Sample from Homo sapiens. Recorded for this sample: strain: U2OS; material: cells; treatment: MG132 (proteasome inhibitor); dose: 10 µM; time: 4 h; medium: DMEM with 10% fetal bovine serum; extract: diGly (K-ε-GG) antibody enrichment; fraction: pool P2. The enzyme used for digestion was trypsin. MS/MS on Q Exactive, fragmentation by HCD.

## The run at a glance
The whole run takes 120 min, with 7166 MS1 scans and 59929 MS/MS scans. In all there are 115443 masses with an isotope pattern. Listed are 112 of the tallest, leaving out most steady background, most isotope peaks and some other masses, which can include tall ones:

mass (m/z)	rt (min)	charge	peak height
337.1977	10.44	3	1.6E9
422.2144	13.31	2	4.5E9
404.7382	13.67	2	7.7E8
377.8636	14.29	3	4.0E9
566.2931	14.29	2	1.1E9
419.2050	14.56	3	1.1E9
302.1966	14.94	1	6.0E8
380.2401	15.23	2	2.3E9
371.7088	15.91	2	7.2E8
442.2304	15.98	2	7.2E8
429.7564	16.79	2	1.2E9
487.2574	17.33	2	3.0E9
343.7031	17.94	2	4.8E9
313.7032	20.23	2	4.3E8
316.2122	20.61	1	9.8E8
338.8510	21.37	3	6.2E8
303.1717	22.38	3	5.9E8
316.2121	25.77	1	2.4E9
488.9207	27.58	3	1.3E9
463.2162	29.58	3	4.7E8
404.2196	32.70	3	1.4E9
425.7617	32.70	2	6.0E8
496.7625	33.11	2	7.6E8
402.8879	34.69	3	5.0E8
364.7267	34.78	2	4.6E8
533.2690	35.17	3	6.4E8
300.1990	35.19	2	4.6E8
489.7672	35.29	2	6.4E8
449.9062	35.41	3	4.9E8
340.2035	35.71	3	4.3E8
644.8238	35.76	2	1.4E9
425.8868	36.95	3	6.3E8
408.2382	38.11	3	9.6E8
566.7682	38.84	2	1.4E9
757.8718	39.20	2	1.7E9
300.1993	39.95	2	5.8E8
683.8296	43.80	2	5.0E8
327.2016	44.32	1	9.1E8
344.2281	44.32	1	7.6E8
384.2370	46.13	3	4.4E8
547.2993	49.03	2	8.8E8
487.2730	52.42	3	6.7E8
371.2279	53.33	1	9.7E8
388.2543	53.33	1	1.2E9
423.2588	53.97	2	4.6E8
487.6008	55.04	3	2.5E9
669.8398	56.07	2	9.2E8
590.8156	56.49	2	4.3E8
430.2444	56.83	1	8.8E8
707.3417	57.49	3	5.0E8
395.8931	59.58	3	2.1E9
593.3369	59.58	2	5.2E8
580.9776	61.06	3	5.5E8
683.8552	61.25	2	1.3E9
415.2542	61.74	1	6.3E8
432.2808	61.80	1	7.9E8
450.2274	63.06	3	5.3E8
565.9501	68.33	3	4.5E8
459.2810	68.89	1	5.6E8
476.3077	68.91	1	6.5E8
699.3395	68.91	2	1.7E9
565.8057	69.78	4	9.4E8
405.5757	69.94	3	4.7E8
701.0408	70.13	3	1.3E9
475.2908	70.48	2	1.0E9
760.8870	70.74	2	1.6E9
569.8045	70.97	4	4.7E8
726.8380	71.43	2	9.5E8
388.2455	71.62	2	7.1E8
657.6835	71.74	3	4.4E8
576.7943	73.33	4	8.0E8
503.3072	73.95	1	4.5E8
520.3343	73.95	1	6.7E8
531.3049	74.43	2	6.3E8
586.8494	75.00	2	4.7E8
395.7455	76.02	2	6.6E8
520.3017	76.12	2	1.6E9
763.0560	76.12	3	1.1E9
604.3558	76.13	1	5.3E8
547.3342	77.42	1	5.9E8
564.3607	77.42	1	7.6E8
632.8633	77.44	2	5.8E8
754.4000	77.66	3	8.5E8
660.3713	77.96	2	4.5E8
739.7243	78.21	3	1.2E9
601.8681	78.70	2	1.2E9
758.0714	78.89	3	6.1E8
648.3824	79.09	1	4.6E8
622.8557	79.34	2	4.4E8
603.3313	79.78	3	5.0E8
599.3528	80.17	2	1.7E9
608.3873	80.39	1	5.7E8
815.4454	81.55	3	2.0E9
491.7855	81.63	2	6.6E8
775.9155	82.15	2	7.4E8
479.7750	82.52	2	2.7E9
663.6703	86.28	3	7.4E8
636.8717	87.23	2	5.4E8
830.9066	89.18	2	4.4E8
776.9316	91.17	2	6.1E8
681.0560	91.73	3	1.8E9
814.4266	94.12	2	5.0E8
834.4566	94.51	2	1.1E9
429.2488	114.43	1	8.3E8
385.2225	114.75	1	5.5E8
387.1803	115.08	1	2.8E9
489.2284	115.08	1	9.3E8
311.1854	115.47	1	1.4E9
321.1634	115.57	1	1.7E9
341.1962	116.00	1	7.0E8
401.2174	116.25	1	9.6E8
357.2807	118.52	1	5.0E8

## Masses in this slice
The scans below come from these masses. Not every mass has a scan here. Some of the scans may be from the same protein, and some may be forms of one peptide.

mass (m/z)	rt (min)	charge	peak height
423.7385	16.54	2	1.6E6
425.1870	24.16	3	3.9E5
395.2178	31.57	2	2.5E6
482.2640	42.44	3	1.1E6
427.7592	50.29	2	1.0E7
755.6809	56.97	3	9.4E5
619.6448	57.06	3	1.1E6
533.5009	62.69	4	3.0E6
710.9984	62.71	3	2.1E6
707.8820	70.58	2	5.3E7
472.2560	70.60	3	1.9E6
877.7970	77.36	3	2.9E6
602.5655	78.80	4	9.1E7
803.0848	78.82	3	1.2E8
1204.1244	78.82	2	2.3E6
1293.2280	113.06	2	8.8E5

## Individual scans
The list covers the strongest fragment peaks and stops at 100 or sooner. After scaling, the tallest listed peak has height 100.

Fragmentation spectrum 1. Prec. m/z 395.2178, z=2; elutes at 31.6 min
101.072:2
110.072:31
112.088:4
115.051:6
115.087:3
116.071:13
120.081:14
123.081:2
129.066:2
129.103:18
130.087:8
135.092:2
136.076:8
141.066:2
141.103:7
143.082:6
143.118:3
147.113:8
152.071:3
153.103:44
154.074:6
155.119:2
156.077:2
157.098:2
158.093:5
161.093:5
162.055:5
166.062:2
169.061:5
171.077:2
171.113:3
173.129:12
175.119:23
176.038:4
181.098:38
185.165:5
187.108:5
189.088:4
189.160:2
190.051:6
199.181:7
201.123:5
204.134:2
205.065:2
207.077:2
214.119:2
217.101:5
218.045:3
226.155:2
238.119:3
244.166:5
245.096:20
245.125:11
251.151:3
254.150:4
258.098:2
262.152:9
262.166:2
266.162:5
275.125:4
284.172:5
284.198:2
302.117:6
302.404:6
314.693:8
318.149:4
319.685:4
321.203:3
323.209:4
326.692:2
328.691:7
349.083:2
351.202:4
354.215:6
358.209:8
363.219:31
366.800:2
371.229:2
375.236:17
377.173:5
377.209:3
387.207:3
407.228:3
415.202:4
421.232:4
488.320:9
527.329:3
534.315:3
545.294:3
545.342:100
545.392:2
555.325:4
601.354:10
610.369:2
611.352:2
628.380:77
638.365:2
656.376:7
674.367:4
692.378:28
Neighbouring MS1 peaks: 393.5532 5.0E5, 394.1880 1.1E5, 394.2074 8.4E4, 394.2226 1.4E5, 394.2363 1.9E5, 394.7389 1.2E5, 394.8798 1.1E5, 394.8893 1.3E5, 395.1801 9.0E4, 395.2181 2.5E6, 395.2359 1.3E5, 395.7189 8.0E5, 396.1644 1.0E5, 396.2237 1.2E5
Explained peaks:
- 112.088: R-17 immonium
- 158.093: y1-17
- 175.119: y1
- 181.098: b2-64
- 217.101: a2
- 238.119: b3-64
- 245.096: b2
- 245.125: y2-17
- 262.152: y2
- 284.198: int(GLL)
- 302.117: b3
- 318.149: int(M(+15.99)GL)
- 351.202: b4-64
- 358.209: y3-17
- 363.219: p-64(2+)
- 371.229: int(GLLS)
- 375.236: y3
- 387.207: a4
- 415.202: b4
- 488.320: y4
- 527.329: y5-18
- 545.342: y5
- 628.380: y6-64
- 674.367: y6-18
- 692.378: y6
Ranked matches:
1. PM(+15.99)GLLSR (prob. 90%)

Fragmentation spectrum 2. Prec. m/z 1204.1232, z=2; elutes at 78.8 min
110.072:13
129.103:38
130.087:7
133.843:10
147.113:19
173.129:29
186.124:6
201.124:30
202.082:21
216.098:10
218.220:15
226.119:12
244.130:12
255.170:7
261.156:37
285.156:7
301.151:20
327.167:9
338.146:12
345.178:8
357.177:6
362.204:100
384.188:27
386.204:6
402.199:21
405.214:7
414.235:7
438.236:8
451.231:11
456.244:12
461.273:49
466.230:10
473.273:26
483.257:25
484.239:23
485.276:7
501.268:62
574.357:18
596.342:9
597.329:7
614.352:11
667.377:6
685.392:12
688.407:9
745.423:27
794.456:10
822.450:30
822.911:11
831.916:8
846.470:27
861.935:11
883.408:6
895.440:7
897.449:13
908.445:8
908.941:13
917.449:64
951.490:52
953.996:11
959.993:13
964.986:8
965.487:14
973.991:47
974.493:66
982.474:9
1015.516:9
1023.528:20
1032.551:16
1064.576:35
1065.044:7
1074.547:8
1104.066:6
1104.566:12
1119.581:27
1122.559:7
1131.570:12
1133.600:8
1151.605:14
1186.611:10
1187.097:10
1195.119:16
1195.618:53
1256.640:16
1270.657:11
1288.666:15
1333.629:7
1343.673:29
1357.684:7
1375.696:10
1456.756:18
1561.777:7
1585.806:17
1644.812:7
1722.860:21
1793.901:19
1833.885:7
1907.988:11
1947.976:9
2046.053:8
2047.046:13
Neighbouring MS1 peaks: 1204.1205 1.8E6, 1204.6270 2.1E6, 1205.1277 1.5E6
Explained peaks:
- 110.072: H immonium
- 129.103: y1-18
- 130.087: y1-17
- 147.113: y1
- 173.129: a2
- 201.124: b2
- 202.082: int(SN)
- 216.098: int(TN)
- 244.130: y2-17
- 261.156: y2
- 285.156: int(GNL)
- 301.151: int(SNV)
- 338.146: int(AHE)
- 345.178: y3-17
- 362.204: y3
- 384.188: b4-18
- 386.204: int(TGNL)
- 402.199: b4
- 414.235: int(LSNV)
- 451.231: int(IAHE)
- 461.273: y4
- 473.273: a5
- 483.257: b5-18
- 484.239: b5-17
- 501.268: b5
- 574.357: y5
- 596.342: b6-18
- 597.329: b6-17
- 614.352: b6
- 667.377: b7-18
- 685.392: b7
- 745.423: y7
- 794.456: a8
- 822.450: b8
- 822.911: b15-18(2+)
- 831.916: b15(2+)
- 846.470: y8
- 861.935: y15(2+)
- 897.449: y16(2+)
- 908.445: b17-18(2+)
- 908.941: b17-17(2+)
- 917.449: b17(2+)
- 951.490: b9
- 953.996: y17(2+)
- 964.986: b18-18(2+)
- 965.487: b18-17(2+)
- 973.991: b18(2+)
- 974.493: b18(2+) isotope
- 1015.516: y9-17
- 1023.528: b19(2+)
- 1032.551: y9
- 1064.576: b10
- 1065.044: b20-18(2+)
- 1104.066: y20(2+)
- 1104.566: y20(2+) isotope
- 1119.581: y10
- 1122.559: b21-17(2+)
- 1133.600: b11-18
- 1151.605: b11
- 1195.119: p-18(2+)
- 1195.618: p-17(2+)
- 1256.640: y11
- 1270.657: b12-18
- 1288.666: b12
- 1343.673: y12
- 1357.684: b13-18
- 1375.696: b13
- 1456.756: y13
- 1561.777: b14
- 1585.806: y14
- 1644.812: b15-18
- 1722.860: y15
- 1793.901: y16
- 1833.885: b17
- 2046.053: b19
- 2047.046: b19 isotope
Ranked matches:
1. SLSNVIAHEISHSWTGNLVTNK (prob. 99%)
Protein: Leukotriene A-4 hydrolase (LTA4H, P09960)

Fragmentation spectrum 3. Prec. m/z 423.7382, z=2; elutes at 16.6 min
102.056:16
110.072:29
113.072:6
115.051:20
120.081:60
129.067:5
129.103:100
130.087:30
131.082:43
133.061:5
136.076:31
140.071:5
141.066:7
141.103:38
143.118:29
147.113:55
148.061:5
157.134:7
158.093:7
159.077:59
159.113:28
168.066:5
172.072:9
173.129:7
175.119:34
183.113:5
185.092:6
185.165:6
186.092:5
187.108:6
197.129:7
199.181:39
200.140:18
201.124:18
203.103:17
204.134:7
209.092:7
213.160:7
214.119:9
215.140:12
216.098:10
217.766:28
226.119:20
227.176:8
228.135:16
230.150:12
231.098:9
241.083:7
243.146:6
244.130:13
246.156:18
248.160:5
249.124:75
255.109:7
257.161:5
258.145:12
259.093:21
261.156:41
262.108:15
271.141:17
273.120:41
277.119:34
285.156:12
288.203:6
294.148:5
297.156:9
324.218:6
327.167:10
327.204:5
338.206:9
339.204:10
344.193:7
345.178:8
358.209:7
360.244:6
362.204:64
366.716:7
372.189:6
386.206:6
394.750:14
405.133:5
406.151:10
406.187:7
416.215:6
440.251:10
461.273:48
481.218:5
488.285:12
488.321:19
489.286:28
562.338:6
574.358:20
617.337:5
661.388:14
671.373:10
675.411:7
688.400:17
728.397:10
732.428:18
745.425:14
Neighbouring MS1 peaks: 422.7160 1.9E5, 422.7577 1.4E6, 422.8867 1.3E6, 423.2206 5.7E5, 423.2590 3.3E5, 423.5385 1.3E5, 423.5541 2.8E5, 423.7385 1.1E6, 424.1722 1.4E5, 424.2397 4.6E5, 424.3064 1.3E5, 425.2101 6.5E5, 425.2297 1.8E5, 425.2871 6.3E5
Relative to scan 2, the neutral mass is about 1560.77 Da lighter. Recurring here: that scan's y1, y2, y3, y4, y5 and y7. Shifted by that mass: that scan's b17 to 273.120 (b3 here).
Explained peaks:
- 129.103: y1-18
- 130.087: y1-17
- 131.082: a2
- 141.066: b2-18
- 147.113: y1
- 159.077: b2
- 243.146: y2-18
- 244.130: y2-17
- 255.109: b3-18
- 261.156: y2
- 273.120: b3
- 285.156: int(GNL)
- 327.204: int(NLV)
- 344.193: y3-18
- 345.178: y3-17
- 358.209: a4
- 362.204: y3
- 386.206: b4
- 461.273: y4
- 574.358: y5
- 671.373: y6-17
- 688.400: y6
- 728.397: y7-17
- 745.425: y7
Ranked matches:
1. TGNLVTNK (prob. 99%)
Protein: Leukotriene A-4 hydrolase (LTA4H, P09960)

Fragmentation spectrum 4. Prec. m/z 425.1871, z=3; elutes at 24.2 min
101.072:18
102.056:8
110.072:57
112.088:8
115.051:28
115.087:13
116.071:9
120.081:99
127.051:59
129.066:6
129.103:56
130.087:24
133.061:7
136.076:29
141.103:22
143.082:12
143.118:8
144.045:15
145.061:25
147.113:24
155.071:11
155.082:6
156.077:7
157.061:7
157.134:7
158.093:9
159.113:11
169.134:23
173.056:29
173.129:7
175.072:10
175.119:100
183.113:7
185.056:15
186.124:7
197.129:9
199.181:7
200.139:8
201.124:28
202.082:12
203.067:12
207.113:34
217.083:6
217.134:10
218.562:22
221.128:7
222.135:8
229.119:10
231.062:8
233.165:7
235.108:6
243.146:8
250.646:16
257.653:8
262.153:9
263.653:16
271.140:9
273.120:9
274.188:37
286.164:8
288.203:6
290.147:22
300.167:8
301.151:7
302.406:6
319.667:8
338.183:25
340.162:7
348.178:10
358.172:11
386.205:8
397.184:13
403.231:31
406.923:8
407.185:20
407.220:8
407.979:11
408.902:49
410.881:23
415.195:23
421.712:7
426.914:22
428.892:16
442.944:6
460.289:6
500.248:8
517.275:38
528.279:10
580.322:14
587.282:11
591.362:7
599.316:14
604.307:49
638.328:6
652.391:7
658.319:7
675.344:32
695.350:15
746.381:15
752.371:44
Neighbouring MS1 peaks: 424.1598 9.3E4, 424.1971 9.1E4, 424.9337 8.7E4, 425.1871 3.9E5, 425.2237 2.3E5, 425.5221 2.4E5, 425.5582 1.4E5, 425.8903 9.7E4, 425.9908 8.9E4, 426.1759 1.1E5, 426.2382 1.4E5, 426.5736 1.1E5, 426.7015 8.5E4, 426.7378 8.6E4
Explained peaks:
- 112.088: R-17 immonium
- 120.081: F immonium
- 136.076: Y immonium
- 145.061: a2
- 158.093: y1-17
- 173.056: b2
- 175.119: y1
- 338.183: y2
- 348.178: y4(2+)
- 415.195: int(GDK(+114.04))
- 580.322: y3
- 695.350: y4
- 752.371: y5
Ranked matches:
1. GDDSFGDK(+114.04)YR (prob. 99%)
Protein: Eukaryotic translation initiation factor 4B (EIF4B, P23588)

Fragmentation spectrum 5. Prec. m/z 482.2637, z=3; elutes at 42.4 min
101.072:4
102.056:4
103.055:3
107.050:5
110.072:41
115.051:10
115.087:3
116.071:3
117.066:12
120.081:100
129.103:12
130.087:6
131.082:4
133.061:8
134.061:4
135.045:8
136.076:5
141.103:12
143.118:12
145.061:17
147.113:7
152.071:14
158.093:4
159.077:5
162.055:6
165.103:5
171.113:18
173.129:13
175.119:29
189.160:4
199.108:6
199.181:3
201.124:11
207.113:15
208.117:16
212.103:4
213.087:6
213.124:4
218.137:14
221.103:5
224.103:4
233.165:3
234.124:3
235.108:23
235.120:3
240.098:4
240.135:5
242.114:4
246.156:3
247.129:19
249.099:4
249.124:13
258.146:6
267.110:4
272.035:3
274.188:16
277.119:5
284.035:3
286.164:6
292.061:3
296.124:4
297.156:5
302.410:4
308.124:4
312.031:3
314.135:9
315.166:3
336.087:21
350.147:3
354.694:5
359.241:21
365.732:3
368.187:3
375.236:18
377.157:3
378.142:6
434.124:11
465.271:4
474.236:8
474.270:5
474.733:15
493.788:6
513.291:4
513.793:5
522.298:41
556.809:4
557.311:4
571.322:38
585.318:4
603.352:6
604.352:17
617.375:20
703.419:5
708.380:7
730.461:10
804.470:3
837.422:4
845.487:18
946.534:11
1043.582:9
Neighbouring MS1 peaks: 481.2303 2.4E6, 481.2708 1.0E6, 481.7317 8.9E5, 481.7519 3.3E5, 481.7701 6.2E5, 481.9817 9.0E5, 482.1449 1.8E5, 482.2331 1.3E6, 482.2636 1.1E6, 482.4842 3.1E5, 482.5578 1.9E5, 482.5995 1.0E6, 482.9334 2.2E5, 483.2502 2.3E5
Explained peaks:
- 117.066: a2
- 145.061: b2
- 158.093: y1-17
- 175.119: y1
- 224.103: int(GSP-18)
- 240.135: b3-18
- 242.114: int(GSP)
- 258.146: b3
- 274.188: y2
- 296.124: int(PTD-18)
- 297.156: b4-18
- 314.135: int(PTD)
- 315.166: b4
- 365.732: y5(2+)
- 375.236: y3
- 513.291: y8-18(2+)
- 513.793: y8-18(2+) isotope
- 522.298: y8(2+)
- 556.809: y9-18(2+)
- 557.311: y9-18(2+) isotope
- 585.318: y10-18(2+)
- 617.375: y4
- 730.461: y5
- 845.487: y6
- 946.534: y7
- 1043.582: y8
Ranked matches:
1. SGLGSPTDIK(+114.04)TVR (prob. 99%)
Protein: Cilia- and flagella-associated protein 206 (CFAP206, Q8IYR0)

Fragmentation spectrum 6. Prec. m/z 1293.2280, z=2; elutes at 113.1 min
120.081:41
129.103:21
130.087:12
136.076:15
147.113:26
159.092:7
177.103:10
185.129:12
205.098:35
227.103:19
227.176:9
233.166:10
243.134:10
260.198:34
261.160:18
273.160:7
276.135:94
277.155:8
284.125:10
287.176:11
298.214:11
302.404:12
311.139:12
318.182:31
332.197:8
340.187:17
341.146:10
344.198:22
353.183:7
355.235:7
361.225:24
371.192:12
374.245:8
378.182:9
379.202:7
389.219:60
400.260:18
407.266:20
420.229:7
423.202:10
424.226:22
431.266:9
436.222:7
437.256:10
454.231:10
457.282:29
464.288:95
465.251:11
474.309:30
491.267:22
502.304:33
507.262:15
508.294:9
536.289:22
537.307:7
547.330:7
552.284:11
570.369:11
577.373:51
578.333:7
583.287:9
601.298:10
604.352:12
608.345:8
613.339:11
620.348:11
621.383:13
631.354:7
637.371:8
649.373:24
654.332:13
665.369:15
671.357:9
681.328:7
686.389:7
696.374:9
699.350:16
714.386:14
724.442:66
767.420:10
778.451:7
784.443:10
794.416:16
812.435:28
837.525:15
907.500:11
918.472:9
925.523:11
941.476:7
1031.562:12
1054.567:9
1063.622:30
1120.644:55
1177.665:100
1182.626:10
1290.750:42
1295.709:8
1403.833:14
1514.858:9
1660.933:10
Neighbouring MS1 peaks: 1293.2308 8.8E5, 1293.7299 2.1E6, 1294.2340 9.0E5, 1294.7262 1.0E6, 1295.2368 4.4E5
Explained peaks:
- 120.081: F immonium
- 129.103: y1-18
- 130.087: y1-17
- 136.076: Y immonium
- 147.113: y1
- 177.103: a2
- 185.129: int(AL)
- 205.098: b2
- 227.103: int(PE)
- 227.176: int(LL)
- 233.166: int(LF-28)
- 243.134: int(LE)
- 260.198: y2
- 261.160: int(LF)
- 276.135: b3
- 277.155: int(YL)
- 284.125: int(GPE)
- 298.214: int(ALL)
- 311.139: int(FY)
- 318.182: int(FLG)
- 332.197: int(FAL)
- 340.187: int(PEI)
- 341.146: int(GGPE)
- 353.183: int(LEQ-18)
- 355.235: int(QLL)
- 361.225: a4
- 371.192: int(LEQ)
- 374.245: int(LLF)
- 389.219: b4
- 407.266: y3
- 424.226: int(LFY)
- 431.266: int(IFLG)
- 464.288: y4
- 465.251: int(FLGF)
- 474.309: a5
- 502.304: b5
- 537.307: int(LLFY)
- 577.373: y5
- 637.371: y12-17(2+)
- 649.373: b6
- 724.442: y6
- 784.443: a7
- 812.435: b7
- 837.525: y7
- 925.523: b8
- 1054.567: b9
- 1063.622: y9
- 1120.644: y10
- 1177.665: y11
- 1182.626: b10
- 1290.750: y12
- 1295.709: b11
- 1403.833: y13
- 1514.858: y14-17
- 1660.933: y15
Ranked matches:
1. GFALLFYLEQLLGGPEIFLGFLK (prob. 99%)
Protein: Leukotriene A-4 hydrolase (LTA4H, P09960)

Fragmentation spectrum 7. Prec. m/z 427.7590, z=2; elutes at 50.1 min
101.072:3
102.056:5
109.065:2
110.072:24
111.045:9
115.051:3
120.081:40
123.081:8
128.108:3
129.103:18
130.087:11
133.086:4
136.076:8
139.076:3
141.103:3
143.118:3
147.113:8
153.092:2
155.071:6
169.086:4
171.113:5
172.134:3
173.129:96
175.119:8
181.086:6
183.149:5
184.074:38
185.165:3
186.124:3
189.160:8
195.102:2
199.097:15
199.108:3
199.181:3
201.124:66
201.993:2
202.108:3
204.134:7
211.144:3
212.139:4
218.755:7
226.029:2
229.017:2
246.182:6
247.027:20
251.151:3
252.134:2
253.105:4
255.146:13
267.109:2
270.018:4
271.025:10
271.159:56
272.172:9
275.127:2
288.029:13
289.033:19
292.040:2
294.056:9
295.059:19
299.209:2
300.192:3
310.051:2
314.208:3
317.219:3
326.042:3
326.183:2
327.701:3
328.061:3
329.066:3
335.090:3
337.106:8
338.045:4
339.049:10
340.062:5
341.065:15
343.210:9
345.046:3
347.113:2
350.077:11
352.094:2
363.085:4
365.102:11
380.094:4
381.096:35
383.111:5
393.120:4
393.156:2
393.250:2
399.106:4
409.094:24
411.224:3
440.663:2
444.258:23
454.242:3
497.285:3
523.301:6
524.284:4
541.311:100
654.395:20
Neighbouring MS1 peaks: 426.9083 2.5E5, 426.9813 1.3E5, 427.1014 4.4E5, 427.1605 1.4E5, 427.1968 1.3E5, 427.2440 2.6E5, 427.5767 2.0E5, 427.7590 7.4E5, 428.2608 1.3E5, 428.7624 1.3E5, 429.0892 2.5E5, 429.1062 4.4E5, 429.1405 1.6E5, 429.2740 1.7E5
Explained peaks:
- 171.113: int(PT-28)
- 173.129: a2
- 175.119: y1
- 183.149: int(LP-28)
- 199.108: int(PT)
- 201.124: b2
- 211.144: int(LP)
- 255.146: y2-17
- 271.159: y5(2+)
- 272.172: y2
- 314.208: b3
- 326.183: y3-17
- 327.701: y6(2+)
- 343.210: y3
- 393.250: b4-18
- 444.258: y4
- 523.301: y5-18
- 524.284: y5-17
- 541.311: y5
- 654.395: y6
Ranked matches:
1. SILPTAPR (prob. 90%)
Protein: Eukaryotic translation initiation factor 4B (EIF4B, P23588)

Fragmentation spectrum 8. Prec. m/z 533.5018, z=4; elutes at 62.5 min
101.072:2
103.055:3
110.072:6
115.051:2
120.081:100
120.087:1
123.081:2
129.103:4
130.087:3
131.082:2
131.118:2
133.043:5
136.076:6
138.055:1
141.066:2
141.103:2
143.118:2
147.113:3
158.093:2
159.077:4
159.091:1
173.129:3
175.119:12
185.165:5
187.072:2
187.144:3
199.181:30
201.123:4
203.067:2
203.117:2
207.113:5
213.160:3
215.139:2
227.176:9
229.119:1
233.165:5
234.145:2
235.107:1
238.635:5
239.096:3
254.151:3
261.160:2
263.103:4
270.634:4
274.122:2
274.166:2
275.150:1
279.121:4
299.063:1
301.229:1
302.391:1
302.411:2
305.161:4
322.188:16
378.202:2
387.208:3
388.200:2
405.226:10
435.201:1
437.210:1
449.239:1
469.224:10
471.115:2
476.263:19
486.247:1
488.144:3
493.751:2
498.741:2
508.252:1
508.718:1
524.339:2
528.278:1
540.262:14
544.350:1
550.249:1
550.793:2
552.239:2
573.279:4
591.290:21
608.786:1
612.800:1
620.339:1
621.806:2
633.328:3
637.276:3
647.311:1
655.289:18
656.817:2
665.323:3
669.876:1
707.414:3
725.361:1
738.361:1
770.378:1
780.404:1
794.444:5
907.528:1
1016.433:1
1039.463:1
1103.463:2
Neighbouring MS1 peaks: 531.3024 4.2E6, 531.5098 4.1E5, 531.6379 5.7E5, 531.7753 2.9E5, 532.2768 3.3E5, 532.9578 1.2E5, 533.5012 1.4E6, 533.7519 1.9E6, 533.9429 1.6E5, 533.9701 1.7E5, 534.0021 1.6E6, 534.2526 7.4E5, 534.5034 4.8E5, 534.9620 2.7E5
Explained peaks:
- 110.072: H immonium
- 120.081: F immonium
- 133.043: C(cam) immonium
- 158.093: y1-17
- 159.077: int(DA-28)
- 175.119: y1
- 187.072: int(DA)
- 187.144: int(TL-28)
- 199.181: a2
- 201.123: int(LD-28)
- 203.067: int(DS)
- 207.113: int(SF-28)
- 215.139: int(TL)
- 227.176: b2
- 229.119: int(LD)
- 235.107: int(SF)
- 238.635: y4-64(2+)
- 263.103: int(FD)
- 270.634: y4(2+)
- 274.122: int(LC(+57.02))
- 305.161: y2-17
- 322.188: y2
- 387.208: b3
- 405.226: y3-64
- 469.224: y3
- 476.263: y4-64
- 498.741: b7-18(2+)
- 540.262: y4
- 550.249: y9-18(2+)
- 591.290: y5-64
- 612.800: b9-18(2+)
- 621.806: b9(2+)
- 637.276: y5-18
- 655.289: y5
- 665.323: b10(2+)
- 738.361: y6-64
Ranked matches:
1. LLC(+57.02)K(+114.04)HM(+15.99)TLDSFDAM(+15.99)FR (prob. 99%)
Protein: Cytoplasmic FMR1-interacting protein 2 (CYFIP2, Q96F07)

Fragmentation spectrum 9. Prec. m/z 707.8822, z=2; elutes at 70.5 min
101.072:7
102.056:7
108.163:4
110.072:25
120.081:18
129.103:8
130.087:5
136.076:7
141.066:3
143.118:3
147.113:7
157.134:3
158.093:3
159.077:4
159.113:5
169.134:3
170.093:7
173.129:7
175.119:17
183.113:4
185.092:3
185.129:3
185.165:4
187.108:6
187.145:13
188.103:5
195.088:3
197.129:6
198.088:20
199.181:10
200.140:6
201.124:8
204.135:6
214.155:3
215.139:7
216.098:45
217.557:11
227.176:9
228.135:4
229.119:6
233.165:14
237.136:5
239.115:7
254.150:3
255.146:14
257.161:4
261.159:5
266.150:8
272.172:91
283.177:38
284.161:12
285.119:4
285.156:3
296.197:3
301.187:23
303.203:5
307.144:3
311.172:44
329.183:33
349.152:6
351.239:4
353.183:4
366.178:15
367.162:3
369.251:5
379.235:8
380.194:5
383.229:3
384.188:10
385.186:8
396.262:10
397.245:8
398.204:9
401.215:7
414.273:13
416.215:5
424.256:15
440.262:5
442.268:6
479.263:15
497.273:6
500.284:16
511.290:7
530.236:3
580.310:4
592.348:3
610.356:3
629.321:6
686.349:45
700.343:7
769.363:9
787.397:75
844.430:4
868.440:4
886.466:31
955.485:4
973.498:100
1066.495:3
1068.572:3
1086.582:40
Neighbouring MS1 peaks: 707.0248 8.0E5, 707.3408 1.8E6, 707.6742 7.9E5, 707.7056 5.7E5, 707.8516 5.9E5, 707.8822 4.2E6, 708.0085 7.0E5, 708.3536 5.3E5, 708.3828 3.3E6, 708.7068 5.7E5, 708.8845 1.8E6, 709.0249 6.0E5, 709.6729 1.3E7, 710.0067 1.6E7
Explained peaks:
- 102.056: E immonium
- 141.066: int(GT-18)
- 158.093: y1-17
- 159.077: int(GT)
- 159.113: int(SV-28)
- 173.129: int(LS-28)
- 175.119: y1
- 183.113: int(LS-18)
- 187.108: int(SV)
- 187.145: int(TL-28)
- 188.103: a3
- 197.129: int(TL-18)
- 198.088: b3-18
- 199.181: int(LL-28)
- 201.124: int(LS)
- 215.139: int(TL)
- 216.098: b3
- 227.176: int(LL)
- 229.119: int(EV)
- 255.146: y2-17
- 272.172: y2
- 301.187: a4
- 311.172: b4-18
- 329.183: b4
- 384.188: y3-17
- 401.215: y3
- 414.273: a5
- 424.256: b5-18
- 442.268: b5
- 500.284: y4
- 511.290: b6-18
- 610.356: b7-18
- 629.321: y5
- 686.349: y6
- 787.397: y7
- 886.466: y8
- 955.485: y9-18
- 973.498: y9
- 1068.572: y10-18
- 1086.582: y10
Ranked matches:
1. GGTLLSVTGEVEPR (prob. 99%)
Protein: Cleavage stimulation factor subunit 2 (CSTF2, P33240) (or a close relative)
Probable co-eluting peptide: HTFSGVASVESSSGEAFHVGK (3+, m/z 707.34): y1 147.113, y2 204.135, b2 239.115, y3 303.203, y4 440.262, b5 530.236, b7 700.343, y8 844.430

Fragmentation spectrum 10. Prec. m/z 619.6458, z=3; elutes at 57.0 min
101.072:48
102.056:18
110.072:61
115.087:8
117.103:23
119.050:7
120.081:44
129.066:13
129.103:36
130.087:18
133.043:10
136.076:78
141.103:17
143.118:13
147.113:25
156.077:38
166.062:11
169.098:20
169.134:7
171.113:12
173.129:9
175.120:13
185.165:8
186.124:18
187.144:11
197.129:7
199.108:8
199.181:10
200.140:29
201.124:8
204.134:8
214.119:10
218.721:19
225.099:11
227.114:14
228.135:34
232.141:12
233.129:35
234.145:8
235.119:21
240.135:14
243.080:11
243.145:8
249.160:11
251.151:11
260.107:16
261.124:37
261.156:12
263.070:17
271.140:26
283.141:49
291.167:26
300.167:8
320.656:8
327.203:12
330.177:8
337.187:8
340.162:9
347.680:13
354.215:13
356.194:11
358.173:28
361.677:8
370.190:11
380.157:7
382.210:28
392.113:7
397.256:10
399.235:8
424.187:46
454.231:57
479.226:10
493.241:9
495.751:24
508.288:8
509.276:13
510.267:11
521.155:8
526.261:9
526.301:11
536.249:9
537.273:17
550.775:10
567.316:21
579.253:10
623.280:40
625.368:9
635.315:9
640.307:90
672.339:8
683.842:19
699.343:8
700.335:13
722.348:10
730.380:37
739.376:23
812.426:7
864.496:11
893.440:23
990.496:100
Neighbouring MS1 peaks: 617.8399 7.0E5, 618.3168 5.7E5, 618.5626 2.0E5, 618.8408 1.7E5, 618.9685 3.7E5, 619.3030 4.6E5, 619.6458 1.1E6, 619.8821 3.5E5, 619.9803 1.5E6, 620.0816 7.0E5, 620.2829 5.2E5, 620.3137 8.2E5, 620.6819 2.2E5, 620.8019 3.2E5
Explained peaks:
- 101.072: Q immonium
- 129.103: y1-18
- 130.087: y1-17
- 136.076: Y immonium
- 147.113: y1
- 234.145: y2
- 283.141: int(PAN)
- 291.167: y3
- 320.656: b5(2+)
- 330.177: a2
- 340.162: b2-18
- 358.173: b2
- 361.677: b6-17(2+)
- 370.190: b6(2+)
- 382.210: int(PANV)
- 424.187: int(PYY)
- 454.231: y4
- 495.751: y8(2+)
- 510.267: int(PANVQ)
- 526.261: b4
- 537.273: int(PYYL)
- 550.775: y9-18(2+)
- 567.316: y5
- 623.280: b5-17
- 640.307: b5
- 700.335: int(PYYLY)
- 722.348: b6-17
- 730.380: y6
- 739.376: b6
- 893.440: y7
- 990.496: y8
Ranked matches:
1. DK(+114.04)PANVQPYYLYGSK (prob. 99%)
Protein: Cytoplasmic FMR1-interacting protein 2 (CYFIP2, Q96F07)

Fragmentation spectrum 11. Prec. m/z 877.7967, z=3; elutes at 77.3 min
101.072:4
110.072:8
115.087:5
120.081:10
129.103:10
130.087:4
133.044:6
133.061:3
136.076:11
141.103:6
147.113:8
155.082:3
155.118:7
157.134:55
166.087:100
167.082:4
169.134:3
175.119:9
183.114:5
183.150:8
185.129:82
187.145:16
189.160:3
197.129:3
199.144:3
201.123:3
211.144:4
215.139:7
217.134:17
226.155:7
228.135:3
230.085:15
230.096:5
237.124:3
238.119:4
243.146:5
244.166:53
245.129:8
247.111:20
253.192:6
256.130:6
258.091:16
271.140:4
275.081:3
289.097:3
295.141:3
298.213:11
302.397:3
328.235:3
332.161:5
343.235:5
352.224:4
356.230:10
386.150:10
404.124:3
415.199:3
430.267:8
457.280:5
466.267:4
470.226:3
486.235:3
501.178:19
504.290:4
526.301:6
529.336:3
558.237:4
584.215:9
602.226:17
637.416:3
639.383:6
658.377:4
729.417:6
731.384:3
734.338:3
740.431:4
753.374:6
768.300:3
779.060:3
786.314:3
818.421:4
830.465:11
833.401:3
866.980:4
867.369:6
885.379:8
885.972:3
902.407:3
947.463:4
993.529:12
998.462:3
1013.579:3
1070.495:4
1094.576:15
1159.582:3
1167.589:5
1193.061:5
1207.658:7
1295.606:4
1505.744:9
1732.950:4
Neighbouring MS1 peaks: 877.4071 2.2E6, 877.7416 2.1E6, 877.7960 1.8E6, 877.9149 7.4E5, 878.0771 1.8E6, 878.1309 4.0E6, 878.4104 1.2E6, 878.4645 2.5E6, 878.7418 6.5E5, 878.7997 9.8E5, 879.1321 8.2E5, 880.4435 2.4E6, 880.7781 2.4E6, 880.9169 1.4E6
Explained peaks:
- 101.072: Q immonium
- 129.103: y1-18
- 130.087: y1-17
- 133.044: C(cam) immonium
- 136.076: Y immonium
- 147.113: y1
- 157.134: a2
- 185.129: b2
- 226.155: y2-18
- 244.166: y2
- 298.213: b3
- 343.235: y3
- 386.150: int(PC(+57.02)Q)
- 404.124: int(C(+57.02)QD)
- 430.267: y4
- 457.280: int(K(+114.04)LT)
- 501.178: int(PC(+57.02)QD)
- 526.301: int(PSVK(+114.04))
- 529.336: y5
- 602.226: int(PC(+57.02)QDT)
- 639.383: int(PSVK(+114.04)L)
- 658.377: y6
- 729.417: y7
- 740.431: int(PSVK(+114.04)LT)
- 830.465: y8
- 866.980: y15(2+)
- 993.529: y9
- 1094.576: y10
- 1167.589: y20(2+)
- 1207.658: y11
- 1732.950: y15
Ranked matches:
1. AILPC(+57.02)QDTPSVK(+114.04)LTYTAEVSVPK (prob. 99%)
Protein: Leukotriene A-4 hydrolase (LTA4H, P09960)

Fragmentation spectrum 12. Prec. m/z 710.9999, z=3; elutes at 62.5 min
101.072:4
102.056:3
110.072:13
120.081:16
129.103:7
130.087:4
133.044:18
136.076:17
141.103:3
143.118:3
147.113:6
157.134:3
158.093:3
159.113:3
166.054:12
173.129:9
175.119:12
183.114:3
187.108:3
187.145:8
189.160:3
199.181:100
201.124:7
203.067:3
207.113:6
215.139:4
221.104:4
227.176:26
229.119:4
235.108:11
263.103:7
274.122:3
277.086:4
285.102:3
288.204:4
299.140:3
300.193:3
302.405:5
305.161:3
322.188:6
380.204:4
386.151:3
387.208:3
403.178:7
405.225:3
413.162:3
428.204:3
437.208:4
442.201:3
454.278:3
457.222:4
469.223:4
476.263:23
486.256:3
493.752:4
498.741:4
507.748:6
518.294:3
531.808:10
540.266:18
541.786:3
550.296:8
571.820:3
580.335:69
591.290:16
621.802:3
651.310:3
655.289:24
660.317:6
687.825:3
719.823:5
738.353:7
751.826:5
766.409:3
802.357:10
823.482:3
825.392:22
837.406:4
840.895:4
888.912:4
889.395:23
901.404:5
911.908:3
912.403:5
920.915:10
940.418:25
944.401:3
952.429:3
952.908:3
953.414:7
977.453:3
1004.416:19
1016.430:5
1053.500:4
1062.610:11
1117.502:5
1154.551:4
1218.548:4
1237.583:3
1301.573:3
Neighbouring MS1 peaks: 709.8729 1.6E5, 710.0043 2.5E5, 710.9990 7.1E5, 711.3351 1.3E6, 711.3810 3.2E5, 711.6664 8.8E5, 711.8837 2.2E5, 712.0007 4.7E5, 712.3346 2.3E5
The same neutral mass as scan 8, in a different charge state and at about the same time. Recurring here: scan 8's b2, b3, b9(2+), y1, y2, y3, y4 and y5.
Explained peaks:
- 110.072: H immonium
- 120.081: F immonium
- 133.044: C(cam) immonium
- 158.093: y1-17
- 175.119: y1
- 199.181: a2
- 227.176: b2
- 305.161: y2-17
- 322.188: y2
- 386.151: int(HM(+15.99)T)
- 387.208: b3
- 405.225: y3-64
- 457.222: b6(2+)
- 469.223: y3
- 476.263: y4-64
- 498.741: b7-18(2+)
- 507.748: b7(2+)
- 540.266: y4
- 591.290: y5-64
- 621.802: b9(2+)
- 655.289: y5
- 719.823: y12-64(2+)
- 751.826: y12(2+)
- 766.409: b5
- 802.357: y6
- 825.392: y7-64
- 889.395: y7
- 920.915: y14-64(2+)
- 940.418: y8-64
- 944.401: y14-17(2+)
- 952.908: y14(2+)
- 1004.416: y8
- 1053.500: y9-64
- 1117.502: y9
- 1154.551: y10-64
- 1218.548: y10
Ranked matches:
1. LLC(+57.02)K(+114.04)HM(+15.99)TLDSFDAM(+15.99)FR (prob. 99%)
Protein: Cytoplasmic FMR1-interacting protein 2 (CYFIP2, Q96F07)

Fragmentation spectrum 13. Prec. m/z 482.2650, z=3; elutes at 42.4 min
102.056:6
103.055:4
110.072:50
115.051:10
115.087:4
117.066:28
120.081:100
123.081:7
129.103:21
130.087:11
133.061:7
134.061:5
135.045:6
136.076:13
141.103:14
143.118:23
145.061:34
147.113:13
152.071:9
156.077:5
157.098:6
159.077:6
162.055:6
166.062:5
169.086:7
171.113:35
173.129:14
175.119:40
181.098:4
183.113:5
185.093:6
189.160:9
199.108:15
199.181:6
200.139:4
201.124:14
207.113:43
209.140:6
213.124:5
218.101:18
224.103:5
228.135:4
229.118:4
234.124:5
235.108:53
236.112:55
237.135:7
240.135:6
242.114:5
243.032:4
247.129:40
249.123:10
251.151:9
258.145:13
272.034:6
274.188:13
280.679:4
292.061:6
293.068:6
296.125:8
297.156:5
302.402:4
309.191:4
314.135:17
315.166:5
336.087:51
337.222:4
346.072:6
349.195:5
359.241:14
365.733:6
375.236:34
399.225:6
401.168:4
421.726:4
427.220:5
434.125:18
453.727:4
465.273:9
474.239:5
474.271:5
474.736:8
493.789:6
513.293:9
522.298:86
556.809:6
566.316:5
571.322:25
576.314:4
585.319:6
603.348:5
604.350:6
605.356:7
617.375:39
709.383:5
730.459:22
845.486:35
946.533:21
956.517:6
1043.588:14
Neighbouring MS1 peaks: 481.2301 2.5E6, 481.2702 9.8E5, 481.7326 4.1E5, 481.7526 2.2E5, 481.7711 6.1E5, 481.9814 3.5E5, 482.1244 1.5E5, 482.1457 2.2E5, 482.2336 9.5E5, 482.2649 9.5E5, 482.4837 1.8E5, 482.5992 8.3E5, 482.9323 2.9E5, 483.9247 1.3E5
The same precursor as scan 5 and at about the same time. Recurring here: scan 5's y3, y4, y5, y5(2+), y6, y7, y8 and y8(2+).
Explained peaks:
- 117.066: a2
- 145.061: b2
- 175.119: y1
- 224.103: int(GSP-18)
- 228.135: int(GLG)
- 240.135: b3-18
- 242.114: int(GSP)
- 258.145: b3
- 274.188: y2
- 296.125: int(PTD-18)
- 297.156: b4-18
- 309.191: y4(2+)
- 314.135: int(PTD)
- 315.166: b4
- 365.733: y5(2+)
- 375.236: y3
- 401.168: int(SPTD)
- 427.220: int(PTDI)
- 513.293: y8-18(2+)
- 522.298: y8(2+)
- 556.809: y9-18(2+)
- 585.319: y10-18(2+)
- 617.375: y4
- 730.459: y5
- 845.486: y6
- 946.533: y7
- 1043.588: y8
Ranked matches:
1. SGLGSPTDIK(+114.04)TVR (prob. 99%)
Protein: Cilia- and flagella-associated protein 206 (CFAP206, Q8IYR0)

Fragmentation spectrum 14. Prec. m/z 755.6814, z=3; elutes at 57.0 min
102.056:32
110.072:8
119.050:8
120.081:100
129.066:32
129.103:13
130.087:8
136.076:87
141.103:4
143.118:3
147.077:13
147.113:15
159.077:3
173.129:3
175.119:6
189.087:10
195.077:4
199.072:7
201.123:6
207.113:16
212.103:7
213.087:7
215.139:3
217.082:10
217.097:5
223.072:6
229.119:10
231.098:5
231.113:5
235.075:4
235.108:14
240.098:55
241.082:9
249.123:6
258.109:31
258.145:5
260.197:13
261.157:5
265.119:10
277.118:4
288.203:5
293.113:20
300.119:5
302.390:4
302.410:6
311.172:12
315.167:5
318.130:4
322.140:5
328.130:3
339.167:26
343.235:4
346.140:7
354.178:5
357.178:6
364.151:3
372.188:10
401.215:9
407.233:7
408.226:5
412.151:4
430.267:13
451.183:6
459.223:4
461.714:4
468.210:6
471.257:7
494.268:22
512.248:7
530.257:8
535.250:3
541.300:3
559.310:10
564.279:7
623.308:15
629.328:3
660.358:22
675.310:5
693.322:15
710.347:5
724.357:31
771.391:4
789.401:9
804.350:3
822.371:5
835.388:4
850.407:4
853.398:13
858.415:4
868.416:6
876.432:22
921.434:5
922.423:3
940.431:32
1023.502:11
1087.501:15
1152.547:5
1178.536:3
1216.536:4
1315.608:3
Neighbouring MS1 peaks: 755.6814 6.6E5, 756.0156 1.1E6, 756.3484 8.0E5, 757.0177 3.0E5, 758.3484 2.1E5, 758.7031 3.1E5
Explained peaks:
- 102.056: a1
- 120.081: F immonium
- 129.103: y1-18
- 130.087: y1-17
- 136.076: Y immonium
- 147.113: y1
- 159.077: int(SA)
- 189.087: int(SE-28)
- 199.072: int(SE-18)
- 201.123: int(VE-28)
- 207.113: int(AY-28)
- 213.087: int(ET-18)
- 217.082: int(SE)
- 229.119: int(VE)
- 231.098: int(ET)
- 235.075: int(SM(+15.99))
- 235.108: int(AY)
- 240.098: b2-18
- 241.082: b2-17
- 249.123: int(EF-28)
- 258.109: b2
- 260.197: y2
- 265.119: int(YE-28)
- 277.118: int(EF)
- 293.113: int(YE)
- 300.119: int(SET-18)
- 318.130: int(SET)
- 322.140: int(SAY)
- 339.167: b3-18
- 343.235: y3-64
- 346.140: int(AYE-18)
- 354.178: int(EK(+114.04)-18)
- 357.178: b3
- 364.151: int(AYE)
- 372.188: int(EK(+114.04))
- 401.215: int(K(+114.04)SA)
- 407.233: y3
- 430.267: y4-64
- 451.183: int(SAYE)
- 459.223: int(EK(+114.04)S)
- 461.714: y8-18(2+)
- 468.210: b4-18
- 471.257: int(VEK(+114.04))
- 494.268: y4
- 530.257: int(EK(+114.04)SA)
- 535.250: y9-18(2+)
- 559.310: y5-64
- 564.279: int(K(+114.04)SAY)
- 623.308: y5
- 660.358: y6-64
- 710.347: b5-18
- 724.357: y6
- 789.401: y7-64
- 835.388: y7-18
- 853.398: y7
- 868.416: b7-18
- 876.432: y8-64
- 922.423: y8-18
- 940.431: y8
- 1023.502: y9-64
- 1087.501: y9
- 1152.547: y10-64
- 1178.536: b9
- 1216.536: y10
- 1315.608: y11-64
Ranked matches:
1. EQVEK(+114.04)SAYEFSETESM(+15.99)LK (prob. 99%)
Protein: Leukotriene A-4 hydrolase (LTA4H, P09960)

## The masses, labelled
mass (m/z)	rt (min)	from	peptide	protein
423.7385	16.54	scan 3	TGNLVTNK	LTA4H
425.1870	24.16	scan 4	GDDSFGDK(+114.04)YR	EIF4B
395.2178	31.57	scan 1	PM(+15.99)GLLSR	-
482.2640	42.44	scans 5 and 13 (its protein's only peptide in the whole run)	SGLGSPTDIK(+114.04)TVR	CFAP206 (rests on one peptide)
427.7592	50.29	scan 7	SILPTAPR	EIF4B
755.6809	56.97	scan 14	EQVEK(+114.04)SAYEFSETESM(+15.99)LK	LTA4H
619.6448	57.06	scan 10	DK(+114.04)PANVQPYYLYGSK	CYFIP2
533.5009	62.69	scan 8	LLC(+57.02)K(+114.04)HM(+15.99)TLDSFDAM(+15.99)FR	CYFIP2
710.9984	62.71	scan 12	LLC(+57.02)K(+114.04)HM(+15.99)TLDSFDAM(+15.99)FR	CYFIP2
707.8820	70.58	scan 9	GGTLLSVTGEVEPR	CSTF2 (or a close relative)
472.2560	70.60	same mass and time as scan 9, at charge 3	GGTLLSVTGEVEPR	CSTF2 (or a close relative)
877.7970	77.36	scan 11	AILPC(+57.02)QDTPSVK(+114.04)LTYTAEVSVPK	LTA4H
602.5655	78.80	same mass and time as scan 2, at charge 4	SLSNVIAHEISHSWTGNLVTNK	LTA4H
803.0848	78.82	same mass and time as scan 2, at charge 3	SLSNVIAHEISHSWTGNLVTNK	LTA4H
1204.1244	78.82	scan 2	SLSNVIAHEISHSWTGNLVTNK	LTA4H
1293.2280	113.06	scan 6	GFALLFYLEQLLGGPEIFLGFLK	LTA4H

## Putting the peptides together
- Scans 2, 3, 6, 11 and 14: 5 peptides of Leukotriene A-4 hydrolase (LTA4H, P09960). These scans cover residues 143-165, 226-243, 289-310 and 387-409 of its 611 residues.
- Scans 4 and 7: 2 peptides of Eukaryotic translation initiation factor 4B (EIF4B, P23588). These scans cover residues 71-78 and 216-225 of its 611 residues.
- Scans 8, 10 and 12: 2 peptides of Cytoplasmic FMR1-interacting protein 2 (CYFIP2, Q96F07). These scans cover residues 835-850 and 902-916 of its 1278 residues.